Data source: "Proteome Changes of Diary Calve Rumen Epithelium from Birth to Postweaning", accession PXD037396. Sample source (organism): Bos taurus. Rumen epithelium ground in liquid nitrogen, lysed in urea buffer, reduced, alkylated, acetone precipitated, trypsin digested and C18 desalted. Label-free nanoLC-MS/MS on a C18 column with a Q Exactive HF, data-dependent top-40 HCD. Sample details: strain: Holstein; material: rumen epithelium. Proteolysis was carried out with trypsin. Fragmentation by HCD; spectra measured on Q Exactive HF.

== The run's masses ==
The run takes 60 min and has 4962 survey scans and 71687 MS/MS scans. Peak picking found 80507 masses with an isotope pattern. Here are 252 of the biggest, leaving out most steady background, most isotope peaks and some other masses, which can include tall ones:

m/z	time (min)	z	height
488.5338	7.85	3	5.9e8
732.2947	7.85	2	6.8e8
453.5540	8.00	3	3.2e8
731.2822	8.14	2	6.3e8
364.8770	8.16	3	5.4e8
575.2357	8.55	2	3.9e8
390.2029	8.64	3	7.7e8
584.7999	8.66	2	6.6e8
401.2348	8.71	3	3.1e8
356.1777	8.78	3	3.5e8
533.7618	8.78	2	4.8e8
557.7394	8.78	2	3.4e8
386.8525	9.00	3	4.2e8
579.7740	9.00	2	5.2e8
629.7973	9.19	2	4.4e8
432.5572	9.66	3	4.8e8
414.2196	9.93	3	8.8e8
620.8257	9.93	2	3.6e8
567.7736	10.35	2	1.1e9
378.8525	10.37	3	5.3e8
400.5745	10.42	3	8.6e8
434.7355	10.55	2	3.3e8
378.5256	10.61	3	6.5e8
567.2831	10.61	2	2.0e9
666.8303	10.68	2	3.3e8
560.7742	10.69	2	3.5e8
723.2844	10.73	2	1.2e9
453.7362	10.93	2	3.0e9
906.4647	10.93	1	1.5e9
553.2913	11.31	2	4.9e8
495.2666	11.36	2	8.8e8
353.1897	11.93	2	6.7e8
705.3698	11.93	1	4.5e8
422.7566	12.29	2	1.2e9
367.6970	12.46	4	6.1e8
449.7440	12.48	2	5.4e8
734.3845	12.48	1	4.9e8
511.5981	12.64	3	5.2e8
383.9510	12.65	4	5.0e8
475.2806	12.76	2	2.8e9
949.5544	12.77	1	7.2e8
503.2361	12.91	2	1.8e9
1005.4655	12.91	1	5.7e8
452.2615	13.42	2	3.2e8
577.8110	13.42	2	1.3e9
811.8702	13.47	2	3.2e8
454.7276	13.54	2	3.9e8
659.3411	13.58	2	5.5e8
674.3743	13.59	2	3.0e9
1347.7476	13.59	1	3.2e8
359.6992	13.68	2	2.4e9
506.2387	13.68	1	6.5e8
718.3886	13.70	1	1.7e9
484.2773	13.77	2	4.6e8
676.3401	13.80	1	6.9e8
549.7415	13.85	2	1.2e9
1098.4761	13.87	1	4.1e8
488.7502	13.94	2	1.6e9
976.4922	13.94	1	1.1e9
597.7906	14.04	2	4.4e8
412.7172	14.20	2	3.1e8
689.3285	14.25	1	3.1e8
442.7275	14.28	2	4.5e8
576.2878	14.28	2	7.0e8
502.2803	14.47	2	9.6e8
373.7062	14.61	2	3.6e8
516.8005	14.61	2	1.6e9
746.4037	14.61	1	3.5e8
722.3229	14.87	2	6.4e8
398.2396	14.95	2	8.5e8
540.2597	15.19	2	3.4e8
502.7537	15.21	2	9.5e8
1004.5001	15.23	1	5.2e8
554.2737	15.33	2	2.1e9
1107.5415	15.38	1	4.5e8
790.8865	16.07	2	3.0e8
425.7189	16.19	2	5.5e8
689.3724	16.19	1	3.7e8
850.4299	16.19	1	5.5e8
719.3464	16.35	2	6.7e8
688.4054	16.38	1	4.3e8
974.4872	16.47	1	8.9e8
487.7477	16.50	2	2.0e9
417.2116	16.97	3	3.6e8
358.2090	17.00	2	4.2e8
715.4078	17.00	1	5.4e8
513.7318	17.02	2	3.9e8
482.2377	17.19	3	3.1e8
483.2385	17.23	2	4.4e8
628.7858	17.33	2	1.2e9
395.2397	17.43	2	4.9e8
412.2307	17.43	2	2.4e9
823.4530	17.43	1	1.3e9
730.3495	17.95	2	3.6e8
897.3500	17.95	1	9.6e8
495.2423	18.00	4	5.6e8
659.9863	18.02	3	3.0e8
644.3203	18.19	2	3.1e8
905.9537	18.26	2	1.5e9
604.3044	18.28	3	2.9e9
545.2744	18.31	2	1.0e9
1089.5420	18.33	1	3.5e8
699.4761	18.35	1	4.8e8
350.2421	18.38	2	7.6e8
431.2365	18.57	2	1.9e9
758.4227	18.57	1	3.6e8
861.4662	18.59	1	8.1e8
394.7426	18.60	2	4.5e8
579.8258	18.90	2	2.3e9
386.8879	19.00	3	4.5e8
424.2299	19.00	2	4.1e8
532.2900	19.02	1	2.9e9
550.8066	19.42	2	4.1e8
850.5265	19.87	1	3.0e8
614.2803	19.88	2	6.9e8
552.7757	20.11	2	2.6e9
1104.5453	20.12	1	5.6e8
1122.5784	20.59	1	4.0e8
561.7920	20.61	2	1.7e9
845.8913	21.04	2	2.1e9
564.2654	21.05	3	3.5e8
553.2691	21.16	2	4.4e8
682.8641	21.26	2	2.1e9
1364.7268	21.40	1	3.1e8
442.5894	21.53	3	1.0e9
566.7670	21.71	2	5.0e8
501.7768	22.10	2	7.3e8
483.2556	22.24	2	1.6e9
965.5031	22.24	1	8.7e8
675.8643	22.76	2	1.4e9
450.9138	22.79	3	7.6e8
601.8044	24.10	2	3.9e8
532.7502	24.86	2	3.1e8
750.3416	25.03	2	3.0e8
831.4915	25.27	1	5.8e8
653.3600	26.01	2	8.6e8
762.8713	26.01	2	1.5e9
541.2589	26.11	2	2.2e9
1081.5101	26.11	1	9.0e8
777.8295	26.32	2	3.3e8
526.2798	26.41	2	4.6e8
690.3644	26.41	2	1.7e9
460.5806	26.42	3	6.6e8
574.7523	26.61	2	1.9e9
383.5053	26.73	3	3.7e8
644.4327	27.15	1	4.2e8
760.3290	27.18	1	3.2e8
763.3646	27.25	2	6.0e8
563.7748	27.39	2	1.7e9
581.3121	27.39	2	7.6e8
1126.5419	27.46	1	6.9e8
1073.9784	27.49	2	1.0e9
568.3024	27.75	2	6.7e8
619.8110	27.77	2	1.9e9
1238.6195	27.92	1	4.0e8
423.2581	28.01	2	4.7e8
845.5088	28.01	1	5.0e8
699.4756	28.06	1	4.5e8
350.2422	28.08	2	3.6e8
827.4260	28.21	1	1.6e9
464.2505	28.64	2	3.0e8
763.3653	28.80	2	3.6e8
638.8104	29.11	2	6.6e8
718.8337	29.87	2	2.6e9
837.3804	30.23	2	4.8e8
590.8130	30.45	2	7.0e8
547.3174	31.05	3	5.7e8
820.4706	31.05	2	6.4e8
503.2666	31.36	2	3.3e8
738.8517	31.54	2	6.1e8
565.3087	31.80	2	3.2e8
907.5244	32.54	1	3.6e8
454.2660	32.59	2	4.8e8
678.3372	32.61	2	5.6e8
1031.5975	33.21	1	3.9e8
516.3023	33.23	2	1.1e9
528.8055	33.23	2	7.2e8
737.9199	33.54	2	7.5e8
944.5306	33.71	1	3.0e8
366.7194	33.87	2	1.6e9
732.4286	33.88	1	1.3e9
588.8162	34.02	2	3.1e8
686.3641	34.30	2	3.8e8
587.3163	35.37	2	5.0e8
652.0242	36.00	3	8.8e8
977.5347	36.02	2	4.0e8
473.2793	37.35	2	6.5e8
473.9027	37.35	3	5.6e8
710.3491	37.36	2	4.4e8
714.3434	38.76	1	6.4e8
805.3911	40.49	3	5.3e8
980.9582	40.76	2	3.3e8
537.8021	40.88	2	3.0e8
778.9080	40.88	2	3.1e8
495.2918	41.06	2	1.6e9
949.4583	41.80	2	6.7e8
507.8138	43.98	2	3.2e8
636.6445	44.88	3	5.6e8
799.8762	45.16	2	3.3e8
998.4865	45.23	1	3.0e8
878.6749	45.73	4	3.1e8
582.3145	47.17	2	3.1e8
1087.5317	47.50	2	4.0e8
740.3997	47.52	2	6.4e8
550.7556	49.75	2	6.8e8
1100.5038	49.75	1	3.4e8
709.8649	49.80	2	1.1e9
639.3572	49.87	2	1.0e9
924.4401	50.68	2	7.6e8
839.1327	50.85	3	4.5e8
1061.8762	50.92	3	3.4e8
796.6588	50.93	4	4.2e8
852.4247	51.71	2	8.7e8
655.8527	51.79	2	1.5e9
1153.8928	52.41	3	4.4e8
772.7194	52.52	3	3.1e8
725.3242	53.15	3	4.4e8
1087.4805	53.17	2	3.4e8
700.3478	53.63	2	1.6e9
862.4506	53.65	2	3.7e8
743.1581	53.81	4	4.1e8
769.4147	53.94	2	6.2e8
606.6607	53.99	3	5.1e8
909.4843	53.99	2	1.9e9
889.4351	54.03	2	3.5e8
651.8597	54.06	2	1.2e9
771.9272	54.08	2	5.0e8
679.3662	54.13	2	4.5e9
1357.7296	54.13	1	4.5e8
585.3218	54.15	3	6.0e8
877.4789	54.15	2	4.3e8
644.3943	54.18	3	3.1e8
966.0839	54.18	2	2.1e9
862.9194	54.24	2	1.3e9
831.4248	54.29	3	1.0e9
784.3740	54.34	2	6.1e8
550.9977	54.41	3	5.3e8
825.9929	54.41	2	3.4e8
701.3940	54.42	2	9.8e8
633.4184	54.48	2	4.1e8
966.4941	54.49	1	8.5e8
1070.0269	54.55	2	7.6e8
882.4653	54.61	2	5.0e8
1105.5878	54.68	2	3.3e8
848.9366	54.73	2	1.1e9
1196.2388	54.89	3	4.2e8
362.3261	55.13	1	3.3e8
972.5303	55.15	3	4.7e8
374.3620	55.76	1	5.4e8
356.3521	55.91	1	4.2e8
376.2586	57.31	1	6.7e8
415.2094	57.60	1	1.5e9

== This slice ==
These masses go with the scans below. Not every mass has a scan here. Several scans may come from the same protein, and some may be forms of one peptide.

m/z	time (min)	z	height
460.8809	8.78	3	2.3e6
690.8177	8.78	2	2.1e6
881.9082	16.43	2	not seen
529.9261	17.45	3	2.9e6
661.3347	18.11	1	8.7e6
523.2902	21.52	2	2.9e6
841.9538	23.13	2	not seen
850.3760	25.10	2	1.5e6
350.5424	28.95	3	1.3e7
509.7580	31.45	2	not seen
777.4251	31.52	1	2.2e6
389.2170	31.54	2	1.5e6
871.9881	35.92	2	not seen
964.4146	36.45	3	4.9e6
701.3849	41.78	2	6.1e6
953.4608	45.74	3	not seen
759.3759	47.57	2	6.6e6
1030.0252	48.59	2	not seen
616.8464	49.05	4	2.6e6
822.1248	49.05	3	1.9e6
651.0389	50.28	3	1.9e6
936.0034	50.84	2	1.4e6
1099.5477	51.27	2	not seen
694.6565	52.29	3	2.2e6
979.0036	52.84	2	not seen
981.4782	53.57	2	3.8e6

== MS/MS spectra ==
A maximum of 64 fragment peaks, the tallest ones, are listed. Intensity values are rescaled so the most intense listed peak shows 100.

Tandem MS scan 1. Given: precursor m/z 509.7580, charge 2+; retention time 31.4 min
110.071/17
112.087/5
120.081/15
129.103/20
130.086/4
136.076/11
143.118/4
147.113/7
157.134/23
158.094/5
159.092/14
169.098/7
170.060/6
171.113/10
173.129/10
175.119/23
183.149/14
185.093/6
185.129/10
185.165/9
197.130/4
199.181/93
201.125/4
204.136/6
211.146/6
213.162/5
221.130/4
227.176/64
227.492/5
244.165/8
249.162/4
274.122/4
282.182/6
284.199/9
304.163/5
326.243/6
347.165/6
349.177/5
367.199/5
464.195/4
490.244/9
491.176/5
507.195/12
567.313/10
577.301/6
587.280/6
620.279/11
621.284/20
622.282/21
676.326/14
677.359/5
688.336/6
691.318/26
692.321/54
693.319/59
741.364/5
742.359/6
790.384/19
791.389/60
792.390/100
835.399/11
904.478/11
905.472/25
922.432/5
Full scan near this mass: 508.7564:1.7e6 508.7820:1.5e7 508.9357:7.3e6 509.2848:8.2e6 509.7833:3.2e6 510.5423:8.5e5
Sequence: no confident match

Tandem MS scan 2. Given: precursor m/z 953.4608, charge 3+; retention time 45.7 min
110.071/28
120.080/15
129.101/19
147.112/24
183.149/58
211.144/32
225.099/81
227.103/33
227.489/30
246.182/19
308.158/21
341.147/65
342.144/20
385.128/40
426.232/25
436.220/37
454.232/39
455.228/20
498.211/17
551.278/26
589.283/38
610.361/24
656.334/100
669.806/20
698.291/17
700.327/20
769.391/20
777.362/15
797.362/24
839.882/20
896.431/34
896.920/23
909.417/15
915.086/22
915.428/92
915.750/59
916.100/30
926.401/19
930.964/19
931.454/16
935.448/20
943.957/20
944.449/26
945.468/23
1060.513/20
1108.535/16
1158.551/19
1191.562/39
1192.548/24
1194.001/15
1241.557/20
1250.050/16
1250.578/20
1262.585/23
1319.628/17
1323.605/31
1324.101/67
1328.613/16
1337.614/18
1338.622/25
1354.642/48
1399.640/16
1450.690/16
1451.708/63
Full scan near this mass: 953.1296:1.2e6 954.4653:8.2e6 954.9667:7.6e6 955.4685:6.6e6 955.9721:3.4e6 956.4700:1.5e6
Sequence: LPPSFAGNKDELMQHMDEVNDELVK via the M+2 peak
Confidence: 75%
Alternative assignments: LPPSFAGN[+0.9840]KDELMQHMDEVNDELVK via the M+1 peak (15%); something else (10%)
Either deamidation, or the instrument picked a heavier isotope.
Protein: Epidermal growth factor receptor kinase substrate 8-like protein 2 (EPS8L2, G5E5T1)
Peak identities, taking the likeliest candidate: 110.071 immonium H, 120.080 immonium F, 129.101 y1-H2O, 147.112 y1, 183.149 a2, 211.144 b2, 246.182 y2, 915.428 y15^2+, 1060.513 y9, 1191.562 y10, 1323.605 y23^2+, 1324.101 y23^2+ 13C, 1328.613 y11

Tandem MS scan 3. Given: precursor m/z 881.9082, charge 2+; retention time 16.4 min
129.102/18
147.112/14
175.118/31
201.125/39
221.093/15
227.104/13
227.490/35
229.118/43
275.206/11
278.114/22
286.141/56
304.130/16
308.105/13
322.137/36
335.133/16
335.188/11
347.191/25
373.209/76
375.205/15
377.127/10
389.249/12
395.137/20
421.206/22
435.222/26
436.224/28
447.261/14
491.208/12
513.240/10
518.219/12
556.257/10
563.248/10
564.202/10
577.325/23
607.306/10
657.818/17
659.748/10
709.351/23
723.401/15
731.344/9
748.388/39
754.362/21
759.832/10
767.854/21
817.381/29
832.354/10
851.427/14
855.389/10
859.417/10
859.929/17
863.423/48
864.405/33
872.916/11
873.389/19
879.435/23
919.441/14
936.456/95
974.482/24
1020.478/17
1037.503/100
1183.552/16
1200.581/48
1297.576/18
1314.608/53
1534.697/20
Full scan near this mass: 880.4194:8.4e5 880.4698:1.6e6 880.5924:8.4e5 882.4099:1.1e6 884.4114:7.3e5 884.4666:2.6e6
Sequence: VEGYNYTGMGNSTNKK
Confidence: 99%
Alternative assignments: -
Protein: ATP-dependent RNA helicase A (DHX9, Q28141)
Peak identities: 129.102 y1-H2O, 147.112 y1, 201.125 a2, 221.093 int. GY, 229.118 b2, 275.206 y2, 278.114 int. YN, 286.141 b3, 304.130 int. YTG-H2O, 322.137 int. YTG, 335.133 int. GYN, 389.249 y3, 563.248 b5, 577.325 y5, 657.818 y12^2+, 748.388 y7, 767.854 y14^2+, 872.916 prec-H2O^2+, 873.389 prec-NH3^2+, 879.435 y8, 919.441 y9-NH3, 936.456 y9, 1020.478 y10-NH3, 1037.503 y10, 1183.552 y11-NH3, 1200.581 y11, 1297.576 y12-NH3, 1314.608 y12, 1534.697 y14

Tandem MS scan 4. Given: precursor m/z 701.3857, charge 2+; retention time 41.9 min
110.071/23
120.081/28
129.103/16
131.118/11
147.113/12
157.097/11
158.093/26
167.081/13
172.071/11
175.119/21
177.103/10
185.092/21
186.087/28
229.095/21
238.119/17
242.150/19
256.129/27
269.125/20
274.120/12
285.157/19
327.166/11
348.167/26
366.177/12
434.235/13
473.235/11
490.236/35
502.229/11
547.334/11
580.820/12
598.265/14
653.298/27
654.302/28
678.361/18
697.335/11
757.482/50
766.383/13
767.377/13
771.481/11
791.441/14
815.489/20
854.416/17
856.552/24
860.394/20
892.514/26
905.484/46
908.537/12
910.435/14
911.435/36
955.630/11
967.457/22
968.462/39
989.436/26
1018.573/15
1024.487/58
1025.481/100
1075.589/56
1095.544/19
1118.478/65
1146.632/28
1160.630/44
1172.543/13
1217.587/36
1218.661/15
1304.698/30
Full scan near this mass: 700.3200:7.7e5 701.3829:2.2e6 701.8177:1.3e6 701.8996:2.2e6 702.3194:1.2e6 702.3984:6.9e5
Sequence: PSAAGINLMIGTTR
Confidence: 99%
Alternative assignments: -
Protein: ATP-dependent RNA helicase A (DHX9, Q28141)
Peak identities: 157.097 a2, 158.093 y1-NH3, 167.081 b2-H2O, 175.119 y1, 185.092 b2, 238.119 b3-H2O, 242.150 int. AGI, 256.129 b3, 285.157 int. GIN, 327.166 b4, 366.177 b5-H2O, 434.235 y4, 678.361 y6, 791.441 y7, 905.484 y8, 1018.573 y9, 1075.589 y10, 1146.632 y11, 1304.698 y13

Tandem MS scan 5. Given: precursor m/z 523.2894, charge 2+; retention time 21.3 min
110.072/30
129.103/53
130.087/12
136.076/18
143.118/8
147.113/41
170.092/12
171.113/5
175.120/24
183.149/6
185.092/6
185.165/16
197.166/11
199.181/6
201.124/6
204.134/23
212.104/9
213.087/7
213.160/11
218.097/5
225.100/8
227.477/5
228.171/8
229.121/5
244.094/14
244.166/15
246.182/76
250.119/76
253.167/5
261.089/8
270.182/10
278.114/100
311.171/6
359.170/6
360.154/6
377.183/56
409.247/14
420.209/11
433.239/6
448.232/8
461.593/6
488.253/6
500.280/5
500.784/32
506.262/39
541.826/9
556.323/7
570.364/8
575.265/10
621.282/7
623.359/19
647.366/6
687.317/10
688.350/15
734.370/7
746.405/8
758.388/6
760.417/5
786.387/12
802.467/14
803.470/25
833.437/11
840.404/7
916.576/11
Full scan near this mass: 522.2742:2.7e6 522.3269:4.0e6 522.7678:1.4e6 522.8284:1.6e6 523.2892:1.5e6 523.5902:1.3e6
Sequence: GLQEALGAGTK via the M+1 peak
Confidence: 55%
Alternative assignments: AGDNKNSVLK (10%); something else (35%)
More than one peptide fits the precursor and some of the fragments.
Protein: A-kinase anchoring protein 13 (AKAP13, A0A3Q1MRE3), if the peptide is right
Peak identities, taking the likeliest candidate: 129.103 y1-H2O, 130.087 y1-NH3, 143.118 a2, 147.113 y1, 171.113 b2, 433.239 y5, 746.405 y8

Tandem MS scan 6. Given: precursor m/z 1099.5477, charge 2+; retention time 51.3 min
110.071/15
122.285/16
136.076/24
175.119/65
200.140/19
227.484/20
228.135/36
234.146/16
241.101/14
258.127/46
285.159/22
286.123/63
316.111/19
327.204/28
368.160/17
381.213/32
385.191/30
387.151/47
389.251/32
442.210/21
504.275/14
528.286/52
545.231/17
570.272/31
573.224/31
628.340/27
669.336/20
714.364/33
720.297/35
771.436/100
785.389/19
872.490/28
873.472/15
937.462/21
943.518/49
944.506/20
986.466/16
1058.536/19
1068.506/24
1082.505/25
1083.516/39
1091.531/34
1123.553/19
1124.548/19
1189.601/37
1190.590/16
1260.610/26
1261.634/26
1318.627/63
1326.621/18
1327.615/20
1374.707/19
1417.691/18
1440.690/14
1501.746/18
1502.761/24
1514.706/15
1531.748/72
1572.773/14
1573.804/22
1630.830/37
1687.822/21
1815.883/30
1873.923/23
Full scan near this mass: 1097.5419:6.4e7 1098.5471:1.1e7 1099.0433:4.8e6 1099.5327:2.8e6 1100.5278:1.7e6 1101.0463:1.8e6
Sequence: none found

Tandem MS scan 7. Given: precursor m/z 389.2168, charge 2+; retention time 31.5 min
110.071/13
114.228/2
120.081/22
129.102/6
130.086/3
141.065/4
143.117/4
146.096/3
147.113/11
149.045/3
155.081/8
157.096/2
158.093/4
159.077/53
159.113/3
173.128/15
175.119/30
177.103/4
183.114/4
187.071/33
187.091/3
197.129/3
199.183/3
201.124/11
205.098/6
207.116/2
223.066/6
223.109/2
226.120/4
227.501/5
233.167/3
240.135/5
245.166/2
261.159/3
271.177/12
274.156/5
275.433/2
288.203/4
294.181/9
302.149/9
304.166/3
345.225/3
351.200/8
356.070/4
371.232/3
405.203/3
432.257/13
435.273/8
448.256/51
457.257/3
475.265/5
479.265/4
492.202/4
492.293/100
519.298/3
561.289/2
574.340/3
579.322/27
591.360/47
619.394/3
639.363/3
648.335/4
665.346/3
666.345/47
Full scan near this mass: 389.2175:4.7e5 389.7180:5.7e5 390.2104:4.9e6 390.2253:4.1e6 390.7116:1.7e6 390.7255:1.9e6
Sequence: DAVGFLR
Confidence: 99%
Alternative assignments: -
Protein: Epidermal growth factor receptor kinase substrate 8-like protein 2 (EPS8L2, G5E5T1)
Peak identities: 120.081 immonium F, 129.102 int. VG-CO, 157.096 int. VG, 158.093 y1-NH3, 159.077 a2, 175.119 y1, 177.103 int. GF-CO, 187.071 b2, 205.098 int. GF, 233.167 int. FL-CO, 261.159 int. FL, 271.177 y2-NH3, 288.203 y2, 304.166 int. VGF, 435.273 y3, 475.265 y4-NH3, 492.293 y4, 574.340 y5-NH3, 591.360 y5

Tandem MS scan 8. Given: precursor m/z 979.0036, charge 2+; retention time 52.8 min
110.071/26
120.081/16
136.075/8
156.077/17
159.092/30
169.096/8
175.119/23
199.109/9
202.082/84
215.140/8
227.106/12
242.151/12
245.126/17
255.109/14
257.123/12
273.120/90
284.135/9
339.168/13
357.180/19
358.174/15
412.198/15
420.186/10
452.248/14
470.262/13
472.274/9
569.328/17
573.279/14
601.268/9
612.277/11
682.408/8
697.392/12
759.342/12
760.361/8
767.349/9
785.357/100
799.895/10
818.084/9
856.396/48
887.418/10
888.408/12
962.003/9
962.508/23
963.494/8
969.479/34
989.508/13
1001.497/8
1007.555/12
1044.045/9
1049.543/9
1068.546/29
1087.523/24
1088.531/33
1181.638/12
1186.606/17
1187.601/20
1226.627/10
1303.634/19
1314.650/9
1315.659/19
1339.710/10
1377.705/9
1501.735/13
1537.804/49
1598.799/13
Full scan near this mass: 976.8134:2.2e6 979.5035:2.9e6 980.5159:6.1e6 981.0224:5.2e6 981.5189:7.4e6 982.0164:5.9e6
Sequence: NSAFPTGTIVLAPSGWTTH
Confidence: 99%
Alternative assignments: -
Protein: Prostaglandin reductase 1 (PTGR1, Q3SZJ4)
Peak identities: 110.071 immonium H, 120.081 immonium F, 156.077 y1, 159.092 immonium W, 169.096 int. AP, 199.109 int. PT, 202.082 b2, 215.140 int. TI, 245.126 a3, 255.109 b3-H2O, 257.123 y2, 273.120 b3, 357.180 int. PTGT, 358.174 y3, 420.186 b4, 470.262 int. PTGTI, 569.328 int. PTGTIV, 601.268 y5, 759.342 b8-NH3, 767.349 y7-H2O, 785.357 y7, 856.396 y8, 969.479 y9, 1068.546 y10, 1181.638 y11, 1339.710 y13, 1537.804 y15

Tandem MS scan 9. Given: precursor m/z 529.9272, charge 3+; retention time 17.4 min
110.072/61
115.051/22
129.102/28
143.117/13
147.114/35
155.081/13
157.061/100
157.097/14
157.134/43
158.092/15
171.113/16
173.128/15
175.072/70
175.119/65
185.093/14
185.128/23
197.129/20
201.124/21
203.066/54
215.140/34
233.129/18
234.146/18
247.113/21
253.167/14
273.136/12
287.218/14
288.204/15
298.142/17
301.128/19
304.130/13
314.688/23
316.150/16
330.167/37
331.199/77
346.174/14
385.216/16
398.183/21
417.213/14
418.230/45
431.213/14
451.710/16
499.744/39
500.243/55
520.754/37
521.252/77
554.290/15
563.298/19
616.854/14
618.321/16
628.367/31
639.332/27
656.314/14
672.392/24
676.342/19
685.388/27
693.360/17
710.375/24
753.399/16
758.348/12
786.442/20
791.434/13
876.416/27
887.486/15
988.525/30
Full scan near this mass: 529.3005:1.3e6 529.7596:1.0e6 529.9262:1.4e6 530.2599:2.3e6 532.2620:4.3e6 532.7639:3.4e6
Sequence: SDPYHTTTGPLSPSK
Confidence: 99%
Alternative assignments: -
Protein: Gap junction alpha-1 protein (GJA1, P18246)
Peak identities: 110.072 immonium H, 129.102 y1-H2O, 147.114 y1, 157.097 y3-H2O^2+, 175.072 a2, 203.066 b2, 234.146 y2, 314.688 y6^2+, 331.199 y3, 398.183 int. PYH, 418.230 y4, 554.290 y11-H2O^2+, 563.298 y11^2+, 628.367 y6, 685.388 y7, 693.360 y13^2+, 786.442 y8, 887.486 y9, 988.525 y10

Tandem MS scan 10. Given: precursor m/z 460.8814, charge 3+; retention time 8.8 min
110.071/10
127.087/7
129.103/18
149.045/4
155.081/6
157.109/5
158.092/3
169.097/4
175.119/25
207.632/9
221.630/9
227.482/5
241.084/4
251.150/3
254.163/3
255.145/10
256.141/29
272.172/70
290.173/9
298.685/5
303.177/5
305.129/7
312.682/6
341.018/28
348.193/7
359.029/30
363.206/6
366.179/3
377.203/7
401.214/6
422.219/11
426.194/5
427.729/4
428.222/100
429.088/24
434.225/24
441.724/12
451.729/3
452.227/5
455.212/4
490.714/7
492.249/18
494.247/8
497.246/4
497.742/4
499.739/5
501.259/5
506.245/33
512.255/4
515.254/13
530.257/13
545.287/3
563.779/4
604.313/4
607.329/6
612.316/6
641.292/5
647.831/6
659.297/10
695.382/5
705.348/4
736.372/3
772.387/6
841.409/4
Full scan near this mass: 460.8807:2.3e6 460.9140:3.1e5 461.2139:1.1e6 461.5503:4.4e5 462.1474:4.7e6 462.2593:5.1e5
Sequence: RRES[+79.9663]LEEEPR
Confidence: 99%
Alternative assignments: -
Protein: Epidermal growth factor receptor kinase substrate 8-like protein 2 (EPS8L2, G5E5T1)
Peak identities: 157.109 b2^2+, 158.092 y1-NH3, 175.119 y1, 221.630 b3^2+, 254.163 y2-H2O, 255.145 y2-NH3, 256.141 b4-H3PO4^2+, 272.172 y2, 305.129 b4^2+, 312.682 b5-H3PO4^2+, 377.203 b6-H3PO4^2+, 401.214 y3, 426.194 b6^2+, 428.222 prec-H3PO4^3+, 441.724 b7-H3PO4^2+, 490.714 b7^2+, 506.245 b8-H3PO4^2+, 530.257 y4, 563.779 y9-H3PO4^2+, 641.292 y5-H2O, 659.297 y5, 772.387 y6, 841.409 y7-H3PO4

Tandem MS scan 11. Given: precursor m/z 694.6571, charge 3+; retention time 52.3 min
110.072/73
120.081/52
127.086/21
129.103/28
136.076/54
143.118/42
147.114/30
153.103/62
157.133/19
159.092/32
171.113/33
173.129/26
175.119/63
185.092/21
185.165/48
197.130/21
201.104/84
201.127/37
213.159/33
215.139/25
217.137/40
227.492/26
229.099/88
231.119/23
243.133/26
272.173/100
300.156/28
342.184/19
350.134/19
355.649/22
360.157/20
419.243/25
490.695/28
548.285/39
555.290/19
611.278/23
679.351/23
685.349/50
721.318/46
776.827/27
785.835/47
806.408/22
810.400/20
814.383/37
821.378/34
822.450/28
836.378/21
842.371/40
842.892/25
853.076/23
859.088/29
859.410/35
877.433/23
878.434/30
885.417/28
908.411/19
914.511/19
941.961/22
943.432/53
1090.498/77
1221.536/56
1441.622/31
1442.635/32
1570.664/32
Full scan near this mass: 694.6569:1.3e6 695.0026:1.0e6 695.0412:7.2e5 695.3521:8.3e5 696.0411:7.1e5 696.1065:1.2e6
Sequence: AVPMIEGYMFEEHEMLR
Confidence: 99%
Alternative assignments: -
Protein: Protein unc-45 homolog A (UNC45A, A0AAA9T3T4)
Peak identities: 110.072 immonium H, 120.081 immonium F, 136.076 immonium Y, 143.118 a2, 153.103 b2-H2O, 171.113 b2, 175.119 y1, 197.130 int. VP, 201.104 int. PM-CO, 215.139 int. IE-CO, 229.099 int. PM, 243.133 int. IE, 300.156 int. IEG, 342.184 int. PMI, 350.134 int. EGY, 419.243 y3, 548.285 y4, 611.278 y9^2+, 685.349 y5, 721.318 y11^2+, 776.827 y12-H2O^2+, 785.835 y12^2+, 814.383 y6, 842.371 y13^2+, 943.432 y7, 1090.498 y8, 1221.536 y9, 1441.622 y11, 1442.635 y11 13C, 1570.664 y12

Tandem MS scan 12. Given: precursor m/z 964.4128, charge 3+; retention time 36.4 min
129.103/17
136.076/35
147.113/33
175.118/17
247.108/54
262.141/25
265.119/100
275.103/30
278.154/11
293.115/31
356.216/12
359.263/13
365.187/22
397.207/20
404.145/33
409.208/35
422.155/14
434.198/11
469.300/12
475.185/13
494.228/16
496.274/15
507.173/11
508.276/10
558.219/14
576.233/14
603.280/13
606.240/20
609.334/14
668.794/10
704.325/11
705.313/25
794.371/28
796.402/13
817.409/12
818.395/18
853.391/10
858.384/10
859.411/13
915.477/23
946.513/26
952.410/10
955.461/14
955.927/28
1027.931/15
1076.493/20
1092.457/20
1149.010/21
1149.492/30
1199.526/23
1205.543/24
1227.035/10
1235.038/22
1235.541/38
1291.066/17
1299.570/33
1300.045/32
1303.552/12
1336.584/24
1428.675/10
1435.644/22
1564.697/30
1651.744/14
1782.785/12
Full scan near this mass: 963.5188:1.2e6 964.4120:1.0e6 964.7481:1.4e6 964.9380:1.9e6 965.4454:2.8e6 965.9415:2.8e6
Sequence: KGSSSEEDEREESDFDSASIHSSSMR via the M+2 peak
Confidence: 60%
Alternative assignments: something else (40%)
Protein: Chromodomain helicase DNA binding protein 5 (CHD5, F1MFF9), if the peptide is right
Peak identities: 175.118 y1, 409.208 y7^2+, 704.325 y6, 705.313 b7, 817.409 y7, 1027.931 b19-H2O^2+, 1300.045 y23-H2O^2+

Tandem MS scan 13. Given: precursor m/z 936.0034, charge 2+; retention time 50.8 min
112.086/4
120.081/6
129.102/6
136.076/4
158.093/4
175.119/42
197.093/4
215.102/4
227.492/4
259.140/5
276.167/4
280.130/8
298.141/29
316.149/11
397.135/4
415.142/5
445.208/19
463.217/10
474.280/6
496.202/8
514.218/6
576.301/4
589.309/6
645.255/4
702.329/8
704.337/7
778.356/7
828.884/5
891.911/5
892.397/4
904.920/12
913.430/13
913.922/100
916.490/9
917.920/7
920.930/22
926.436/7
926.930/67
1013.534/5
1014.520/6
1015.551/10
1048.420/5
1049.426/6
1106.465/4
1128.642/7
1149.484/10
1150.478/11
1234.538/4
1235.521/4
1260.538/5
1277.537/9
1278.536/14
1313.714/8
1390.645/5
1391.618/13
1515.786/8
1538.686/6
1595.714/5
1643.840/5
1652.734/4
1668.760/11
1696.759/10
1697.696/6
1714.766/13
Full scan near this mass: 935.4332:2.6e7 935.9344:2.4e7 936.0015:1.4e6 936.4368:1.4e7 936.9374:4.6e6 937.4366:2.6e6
Sequence: KVQSDGQLVLVDDWIR
Confidence: 99%
Alternative assignments: -
Protein: ATP-dependent RNA helicase A (DHX9, Q28141)
Peak identities: 112.086 immonium R-NH3, 158.093 y1-NH3, 175.119 y1, 474.280 y3, 589.309 y4, 704.337 y5, 916.490 y7, 1015.551 y8, 1128.642 y9, 1313.714 y11, 1515.786 y13, 1643.840 y14

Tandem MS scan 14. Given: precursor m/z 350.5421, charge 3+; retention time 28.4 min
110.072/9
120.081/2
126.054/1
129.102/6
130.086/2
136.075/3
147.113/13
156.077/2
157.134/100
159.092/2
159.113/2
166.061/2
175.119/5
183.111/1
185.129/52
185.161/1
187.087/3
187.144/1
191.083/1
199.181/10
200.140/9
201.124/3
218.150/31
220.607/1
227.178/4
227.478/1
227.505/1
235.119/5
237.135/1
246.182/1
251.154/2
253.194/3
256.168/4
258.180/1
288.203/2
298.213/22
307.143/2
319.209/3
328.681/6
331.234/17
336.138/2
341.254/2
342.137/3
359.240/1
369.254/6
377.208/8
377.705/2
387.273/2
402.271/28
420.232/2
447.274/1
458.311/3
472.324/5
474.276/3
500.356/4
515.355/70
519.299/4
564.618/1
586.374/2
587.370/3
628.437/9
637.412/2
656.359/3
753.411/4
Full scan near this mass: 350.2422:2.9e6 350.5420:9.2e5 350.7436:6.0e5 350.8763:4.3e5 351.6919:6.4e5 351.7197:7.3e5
Sequence: no confident match

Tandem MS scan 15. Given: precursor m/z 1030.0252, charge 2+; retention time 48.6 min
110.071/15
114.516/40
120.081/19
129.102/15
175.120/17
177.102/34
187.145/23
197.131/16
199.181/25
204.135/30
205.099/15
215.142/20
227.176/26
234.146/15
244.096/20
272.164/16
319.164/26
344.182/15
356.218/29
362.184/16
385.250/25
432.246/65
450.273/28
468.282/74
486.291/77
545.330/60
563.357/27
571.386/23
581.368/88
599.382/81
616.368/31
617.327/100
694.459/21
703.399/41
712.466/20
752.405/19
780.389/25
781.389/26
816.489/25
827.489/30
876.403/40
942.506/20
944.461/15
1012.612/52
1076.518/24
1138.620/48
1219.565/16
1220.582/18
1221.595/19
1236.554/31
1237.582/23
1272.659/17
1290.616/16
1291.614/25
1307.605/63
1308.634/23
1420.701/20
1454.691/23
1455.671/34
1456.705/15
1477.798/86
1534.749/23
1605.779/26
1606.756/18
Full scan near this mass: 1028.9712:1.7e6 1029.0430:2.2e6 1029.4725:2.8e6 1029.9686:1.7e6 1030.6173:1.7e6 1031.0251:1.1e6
Sequence: TIELEGGLLEDHFETTVR
Confidence: 55%
Alternative assignments: LQHLERKDEESDFISGR (5%); something else (40%)
More than one peptide fits the precursor and some of the fragments.
Protein: Endoplasmic reticulum aminopeptidase 2 (ERAP2, A6QPT7), if the peptide is right
Peak identities, taking the likeliest candidate: 110.071 immonium H, 120.081 immonium F, 175.120 y1, 187.145 a2, 197.131 b2-H2O, 215.142 b2, 344.182 b3, 752.405 y6, 1454.691 b13, 1456.705 y13-NH3

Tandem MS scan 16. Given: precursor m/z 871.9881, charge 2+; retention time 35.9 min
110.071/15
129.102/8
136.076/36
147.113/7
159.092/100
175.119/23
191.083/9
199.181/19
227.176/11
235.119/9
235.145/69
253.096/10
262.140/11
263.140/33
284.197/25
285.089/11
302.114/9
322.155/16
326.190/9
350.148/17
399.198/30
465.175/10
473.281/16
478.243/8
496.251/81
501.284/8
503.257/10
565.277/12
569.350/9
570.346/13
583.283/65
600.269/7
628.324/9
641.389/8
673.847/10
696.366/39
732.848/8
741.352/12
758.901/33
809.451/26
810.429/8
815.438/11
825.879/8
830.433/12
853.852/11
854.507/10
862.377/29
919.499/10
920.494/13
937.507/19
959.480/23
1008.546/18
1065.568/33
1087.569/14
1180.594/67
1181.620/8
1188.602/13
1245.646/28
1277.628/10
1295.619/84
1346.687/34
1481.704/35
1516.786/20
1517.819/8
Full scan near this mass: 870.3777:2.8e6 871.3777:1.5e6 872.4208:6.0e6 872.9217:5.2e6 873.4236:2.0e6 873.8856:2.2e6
Sequence: LIGLTGTKEEIDQVAR
Confidence: 99%
Alternative assignments: -
Protein: Protein SCO1 homolog, mitochondrial (SCO1, A1A4J8)
Peak identities: 175.119 y1, 199.181 a2, 227.176 b2, 284.197 b3, 473.281 y4, 673.847 y12^2+, 758.901 y14^2+, 815.438 y15^2+, 830.433 y7, 959.480 y8, 1087.569 y9, 1188.602 y10, 1245.646 y11, 1346.687 y12, 1516.786 y14

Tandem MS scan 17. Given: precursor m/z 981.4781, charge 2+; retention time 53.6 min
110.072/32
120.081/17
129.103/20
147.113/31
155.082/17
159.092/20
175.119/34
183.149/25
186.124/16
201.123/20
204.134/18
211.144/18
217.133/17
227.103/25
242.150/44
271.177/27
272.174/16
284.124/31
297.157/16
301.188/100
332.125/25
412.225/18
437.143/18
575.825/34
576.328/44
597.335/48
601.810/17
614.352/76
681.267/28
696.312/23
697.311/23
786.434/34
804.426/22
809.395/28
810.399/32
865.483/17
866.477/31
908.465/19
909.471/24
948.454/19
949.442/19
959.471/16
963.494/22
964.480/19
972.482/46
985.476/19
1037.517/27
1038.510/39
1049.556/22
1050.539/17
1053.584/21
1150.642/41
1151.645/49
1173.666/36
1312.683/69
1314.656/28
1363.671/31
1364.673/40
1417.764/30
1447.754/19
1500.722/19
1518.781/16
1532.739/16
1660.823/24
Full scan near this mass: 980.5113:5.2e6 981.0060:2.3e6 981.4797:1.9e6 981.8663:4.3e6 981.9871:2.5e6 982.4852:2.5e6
Sequence: EMALWESLGETWTRPR
Confidence: 90%
Alternative assignments: -
Protein: Epidermal growth factor receptor kinase substrate 8-like protein 2 (EPS8L2, G5E5T1)
Peak identities: 159.092 immonium W, 175.119 y1, 272.174 y2, 332.125 b3, 601.810 y10^2+, 972.482 prec-H2O^2+, 985.476 y8-NH3, 1314.656 y11-NH3, 1500.722 y12-NH3

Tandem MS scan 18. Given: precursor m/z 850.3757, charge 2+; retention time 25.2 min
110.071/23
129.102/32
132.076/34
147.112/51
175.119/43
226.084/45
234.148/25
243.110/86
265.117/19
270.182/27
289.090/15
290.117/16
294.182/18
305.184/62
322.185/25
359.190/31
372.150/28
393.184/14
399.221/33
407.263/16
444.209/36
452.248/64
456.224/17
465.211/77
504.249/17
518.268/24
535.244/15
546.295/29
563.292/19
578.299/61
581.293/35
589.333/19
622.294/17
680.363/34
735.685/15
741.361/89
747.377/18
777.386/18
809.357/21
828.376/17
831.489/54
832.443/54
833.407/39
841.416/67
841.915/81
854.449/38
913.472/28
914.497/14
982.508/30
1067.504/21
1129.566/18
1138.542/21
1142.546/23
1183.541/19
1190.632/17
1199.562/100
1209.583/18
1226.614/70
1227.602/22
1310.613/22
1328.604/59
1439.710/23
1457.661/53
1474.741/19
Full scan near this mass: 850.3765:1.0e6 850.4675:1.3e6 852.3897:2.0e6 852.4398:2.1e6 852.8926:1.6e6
Sequence: NQEEGC[+57.0215]QIYLC[+57.0215]GTK
Confidence: 99%
Alternative assignments: -
Protein: Ras-related protein Rab-24 (RAB24, F6Q1G9)
Peak identities: 129.102 y1-H2O, 147.112 y1, 226.084 b2-NH3, 243.110 b2, 305.184 y3, 372.150 b3, 465.211 y4, 578.299 y5, 741.361 y6, 854.449 y7, 982.508 y8, 1142.546 y9, 1199.562 y10, 1328.604 y11, 1457.661 y12
Apparently also in the isolation window: TC[+57.0215]TTVAFTQVNSEDK (2+, m/z 850.89): 1067.504 y9, 1138.542 y10, 1310.613 b12, 1439.710 y13

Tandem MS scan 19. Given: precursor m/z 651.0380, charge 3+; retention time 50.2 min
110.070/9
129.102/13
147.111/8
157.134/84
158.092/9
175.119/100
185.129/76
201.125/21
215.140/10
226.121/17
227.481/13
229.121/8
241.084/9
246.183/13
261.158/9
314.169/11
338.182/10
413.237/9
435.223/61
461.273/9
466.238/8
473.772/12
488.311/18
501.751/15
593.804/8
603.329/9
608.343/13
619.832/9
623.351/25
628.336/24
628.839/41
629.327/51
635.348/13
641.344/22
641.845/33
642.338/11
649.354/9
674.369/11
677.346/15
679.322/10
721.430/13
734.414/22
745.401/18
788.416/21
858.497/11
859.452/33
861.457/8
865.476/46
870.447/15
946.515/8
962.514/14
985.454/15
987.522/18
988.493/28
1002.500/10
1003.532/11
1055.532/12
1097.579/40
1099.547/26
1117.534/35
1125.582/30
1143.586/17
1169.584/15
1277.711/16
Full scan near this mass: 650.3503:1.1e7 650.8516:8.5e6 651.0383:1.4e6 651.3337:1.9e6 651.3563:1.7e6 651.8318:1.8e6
Sequence: VVEHLGVLTGPQLFSLNK
Confidence: 90%
Alternative assignments: -
Protein: Epidermal growth factor receptor kinase substrate 8-like protein 2 (EPS8L2, G5E5T1)
Peak identities: 110.070 immonium H, 129.102 y1-H2O, 147.111 y1, 261.158 y2, 461.273 y4, 473.772 y8^2+, 608.343 y5, 635.348 b6, 721.430 y6, 734.414 b7

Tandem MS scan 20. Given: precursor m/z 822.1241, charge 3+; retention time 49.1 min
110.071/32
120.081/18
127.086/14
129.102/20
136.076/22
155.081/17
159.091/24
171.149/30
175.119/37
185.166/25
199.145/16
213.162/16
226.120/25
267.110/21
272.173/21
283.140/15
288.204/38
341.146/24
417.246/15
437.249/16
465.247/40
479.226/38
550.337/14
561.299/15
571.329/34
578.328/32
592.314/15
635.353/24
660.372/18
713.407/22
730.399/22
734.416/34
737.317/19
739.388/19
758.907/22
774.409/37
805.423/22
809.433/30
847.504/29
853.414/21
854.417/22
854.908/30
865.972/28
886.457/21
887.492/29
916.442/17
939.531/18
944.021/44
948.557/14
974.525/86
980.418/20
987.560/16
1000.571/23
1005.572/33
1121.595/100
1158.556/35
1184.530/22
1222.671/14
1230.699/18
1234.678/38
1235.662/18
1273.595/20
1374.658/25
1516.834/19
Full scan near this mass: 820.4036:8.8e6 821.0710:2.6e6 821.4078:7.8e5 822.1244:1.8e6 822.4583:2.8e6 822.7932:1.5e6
Compared with scan 19, the neutral mass is about 513.26 Da heavier. The peaks in common include that scan's b6 and b7. Shifted by that mass: that scan's y1 to 660.372 (y5 here), y2 to 774.409 (y6 here), y4 to 974.525 (y8 here), y5 to 1121.595 (y9 here), y6 to 1234.678 (y10 here).
Sequence: VVEHLGVLTGPQLFSLNKDELR
Confidence: 99%
Alternative assignments: -
Protein: Epidermal growth factor receptor kinase substrate 8-like protein 2 (EPS8L2, G5E5T1)
Peak identities: 110.071 immonium H, 120.081 immonium F, 127.086 int. GP-CO, 155.081 int. GP, 171.149 a2, 175.119 y1, 185.166 int. VL-CO, 199.145 b2, 213.162 int. VL, 226.120 int. PQ, 267.110 int. EH, 283.140 int. GPQ, 288.204 y2, 417.246 y3, 437.249 a4, 465.247 b4, 550.337 a5, 561.299 y9^2+, 578.328 b5, 635.353 b6, 660.372 y5, 730.399 y12^2+, 734.416 b7, 758.907 y13^2+, 774.409 y6, 809.433 y14^2+, 847.504 b8, 865.972 y15^2+, 887.492 y7, 944.021 y17^2+, 948.557 b9, 974.525 y8, 987.560 b10-H2O, 1000.571 y18^2+, 1005.572 b10, 1121.595 y9, 1230.699 b12, 1234.678 y10, 1516.834 y13

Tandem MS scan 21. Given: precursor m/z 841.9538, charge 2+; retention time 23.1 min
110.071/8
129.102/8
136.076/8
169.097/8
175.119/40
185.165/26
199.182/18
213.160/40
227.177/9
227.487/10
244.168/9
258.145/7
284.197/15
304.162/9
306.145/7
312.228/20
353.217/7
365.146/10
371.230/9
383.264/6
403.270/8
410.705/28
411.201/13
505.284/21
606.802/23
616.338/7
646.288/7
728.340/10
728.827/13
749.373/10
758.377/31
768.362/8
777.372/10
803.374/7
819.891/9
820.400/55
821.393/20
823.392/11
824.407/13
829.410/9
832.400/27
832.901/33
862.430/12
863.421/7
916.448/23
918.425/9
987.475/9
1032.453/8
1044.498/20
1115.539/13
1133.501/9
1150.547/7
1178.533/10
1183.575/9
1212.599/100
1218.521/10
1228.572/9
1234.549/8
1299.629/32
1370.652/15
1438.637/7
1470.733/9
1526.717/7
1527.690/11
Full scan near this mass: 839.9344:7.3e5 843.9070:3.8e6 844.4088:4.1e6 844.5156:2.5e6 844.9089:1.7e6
Sequence: LVVASPAGASAPQATGER via the M+1 peak
Confidence: 99%
Alternative assignments: -
Protein: A-kinase anchoring protein 13 (AKAP13, A0A3Q1MRE3)
Peak identities: 169.097 int. PA, 175.119 y1, 185.165 a2, 213.160 b2, 258.145 int. VAS, 304.162 y2, 312.228 b3, 383.264 b4, 606.802 y13^2+, 758.377 y7, 829.410 y8, 916.448 y9, 987.475 y10, 1044.498 y11, 1115.539 y12, 1212.599 y13, 1299.629 y14, 1370.652 y15

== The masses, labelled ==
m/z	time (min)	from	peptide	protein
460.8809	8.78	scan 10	RRES[+79.9663]LEEEPR	EPS8L2
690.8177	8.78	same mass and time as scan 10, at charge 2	RRES[+79.9663]LEEEPR	EPS8L2
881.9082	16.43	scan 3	VEGYNYTGMGNSTNKK	DHX9
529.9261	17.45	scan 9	SDPYHTTTGPLSPSK	GJA1
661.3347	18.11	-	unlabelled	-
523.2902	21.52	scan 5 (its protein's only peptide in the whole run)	GLQEALGAGTK via the M+1 peak (uncertain)	AKAP13, if the peptide is right (rests on one peptide)
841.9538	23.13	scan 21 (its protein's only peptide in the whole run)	LVVASPAGASAPQATGER via the M+1 peak	AKAP13 (rests on one peptide)
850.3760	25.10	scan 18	NQEEGC[+57.0215]QIYLC[+57.0215]GTK	RAB24
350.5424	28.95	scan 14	unlabelled	-
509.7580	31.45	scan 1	unlabelled	-
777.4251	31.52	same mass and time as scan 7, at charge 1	DAVGFLR	EPS8L2
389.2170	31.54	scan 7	DAVGFLR	EPS8L2
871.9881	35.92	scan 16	LIGLTGTKEEIDQVAR	SCO1
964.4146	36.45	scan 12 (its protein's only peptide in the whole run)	KGSSSEEDEREESDFDSASIHSSSMR via the M+2 peak (uncertain)	CHD5, if the peptide is right (rests on one peptide)
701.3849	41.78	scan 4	PSAAGINLMIGTTR	DHX9
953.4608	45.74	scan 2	LPPSFAGNKDELMQHMDEVNDELVK via the M+2 peak (uncertain)	EPS8L2
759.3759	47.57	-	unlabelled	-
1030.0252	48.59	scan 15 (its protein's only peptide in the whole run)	TIELEGGLLEDHFETTVR (uncertain)	ERAP2, if the peptide is right (rests on one peptide)
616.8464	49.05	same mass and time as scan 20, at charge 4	VVEHLGVLTGPQLFSLNKDELR	EPS8L2
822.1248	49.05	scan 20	VVEHLGVLTGPQLFSLNKDELR	EPS8L2
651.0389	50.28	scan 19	VVEHLGVLTGPQLFSLNK	EPS8L2
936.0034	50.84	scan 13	KVQSDGQLVLVDDWIR	DHX9
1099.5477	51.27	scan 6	unlabelled	-
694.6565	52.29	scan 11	AVPMIEGYMFEEHEMLR	UNC45A
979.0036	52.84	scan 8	NSAFPTGTIVLAPSGWTTH	PTGR1
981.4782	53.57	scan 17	EMALWESLGETWTRPR	EPS8L2

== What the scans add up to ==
- Scans 2, 7, 10, 17, 19 and 20: 6 peptides of Epidermal growth factor receptor kinase substrate 8-like protein 2 (EPS8L2, G5E5T1). These scans cover residues 375-384, 514-520, 527-542, 710-734 and 781-802 of its 851 residues.
- Scans 3, 4 and 13: 3 peptides of ATP-dependent RNA helicase A (DHX9, Q28141). These scans cover residues 40-55, 1071-1086 and 1138-1151 of its 1287 residues.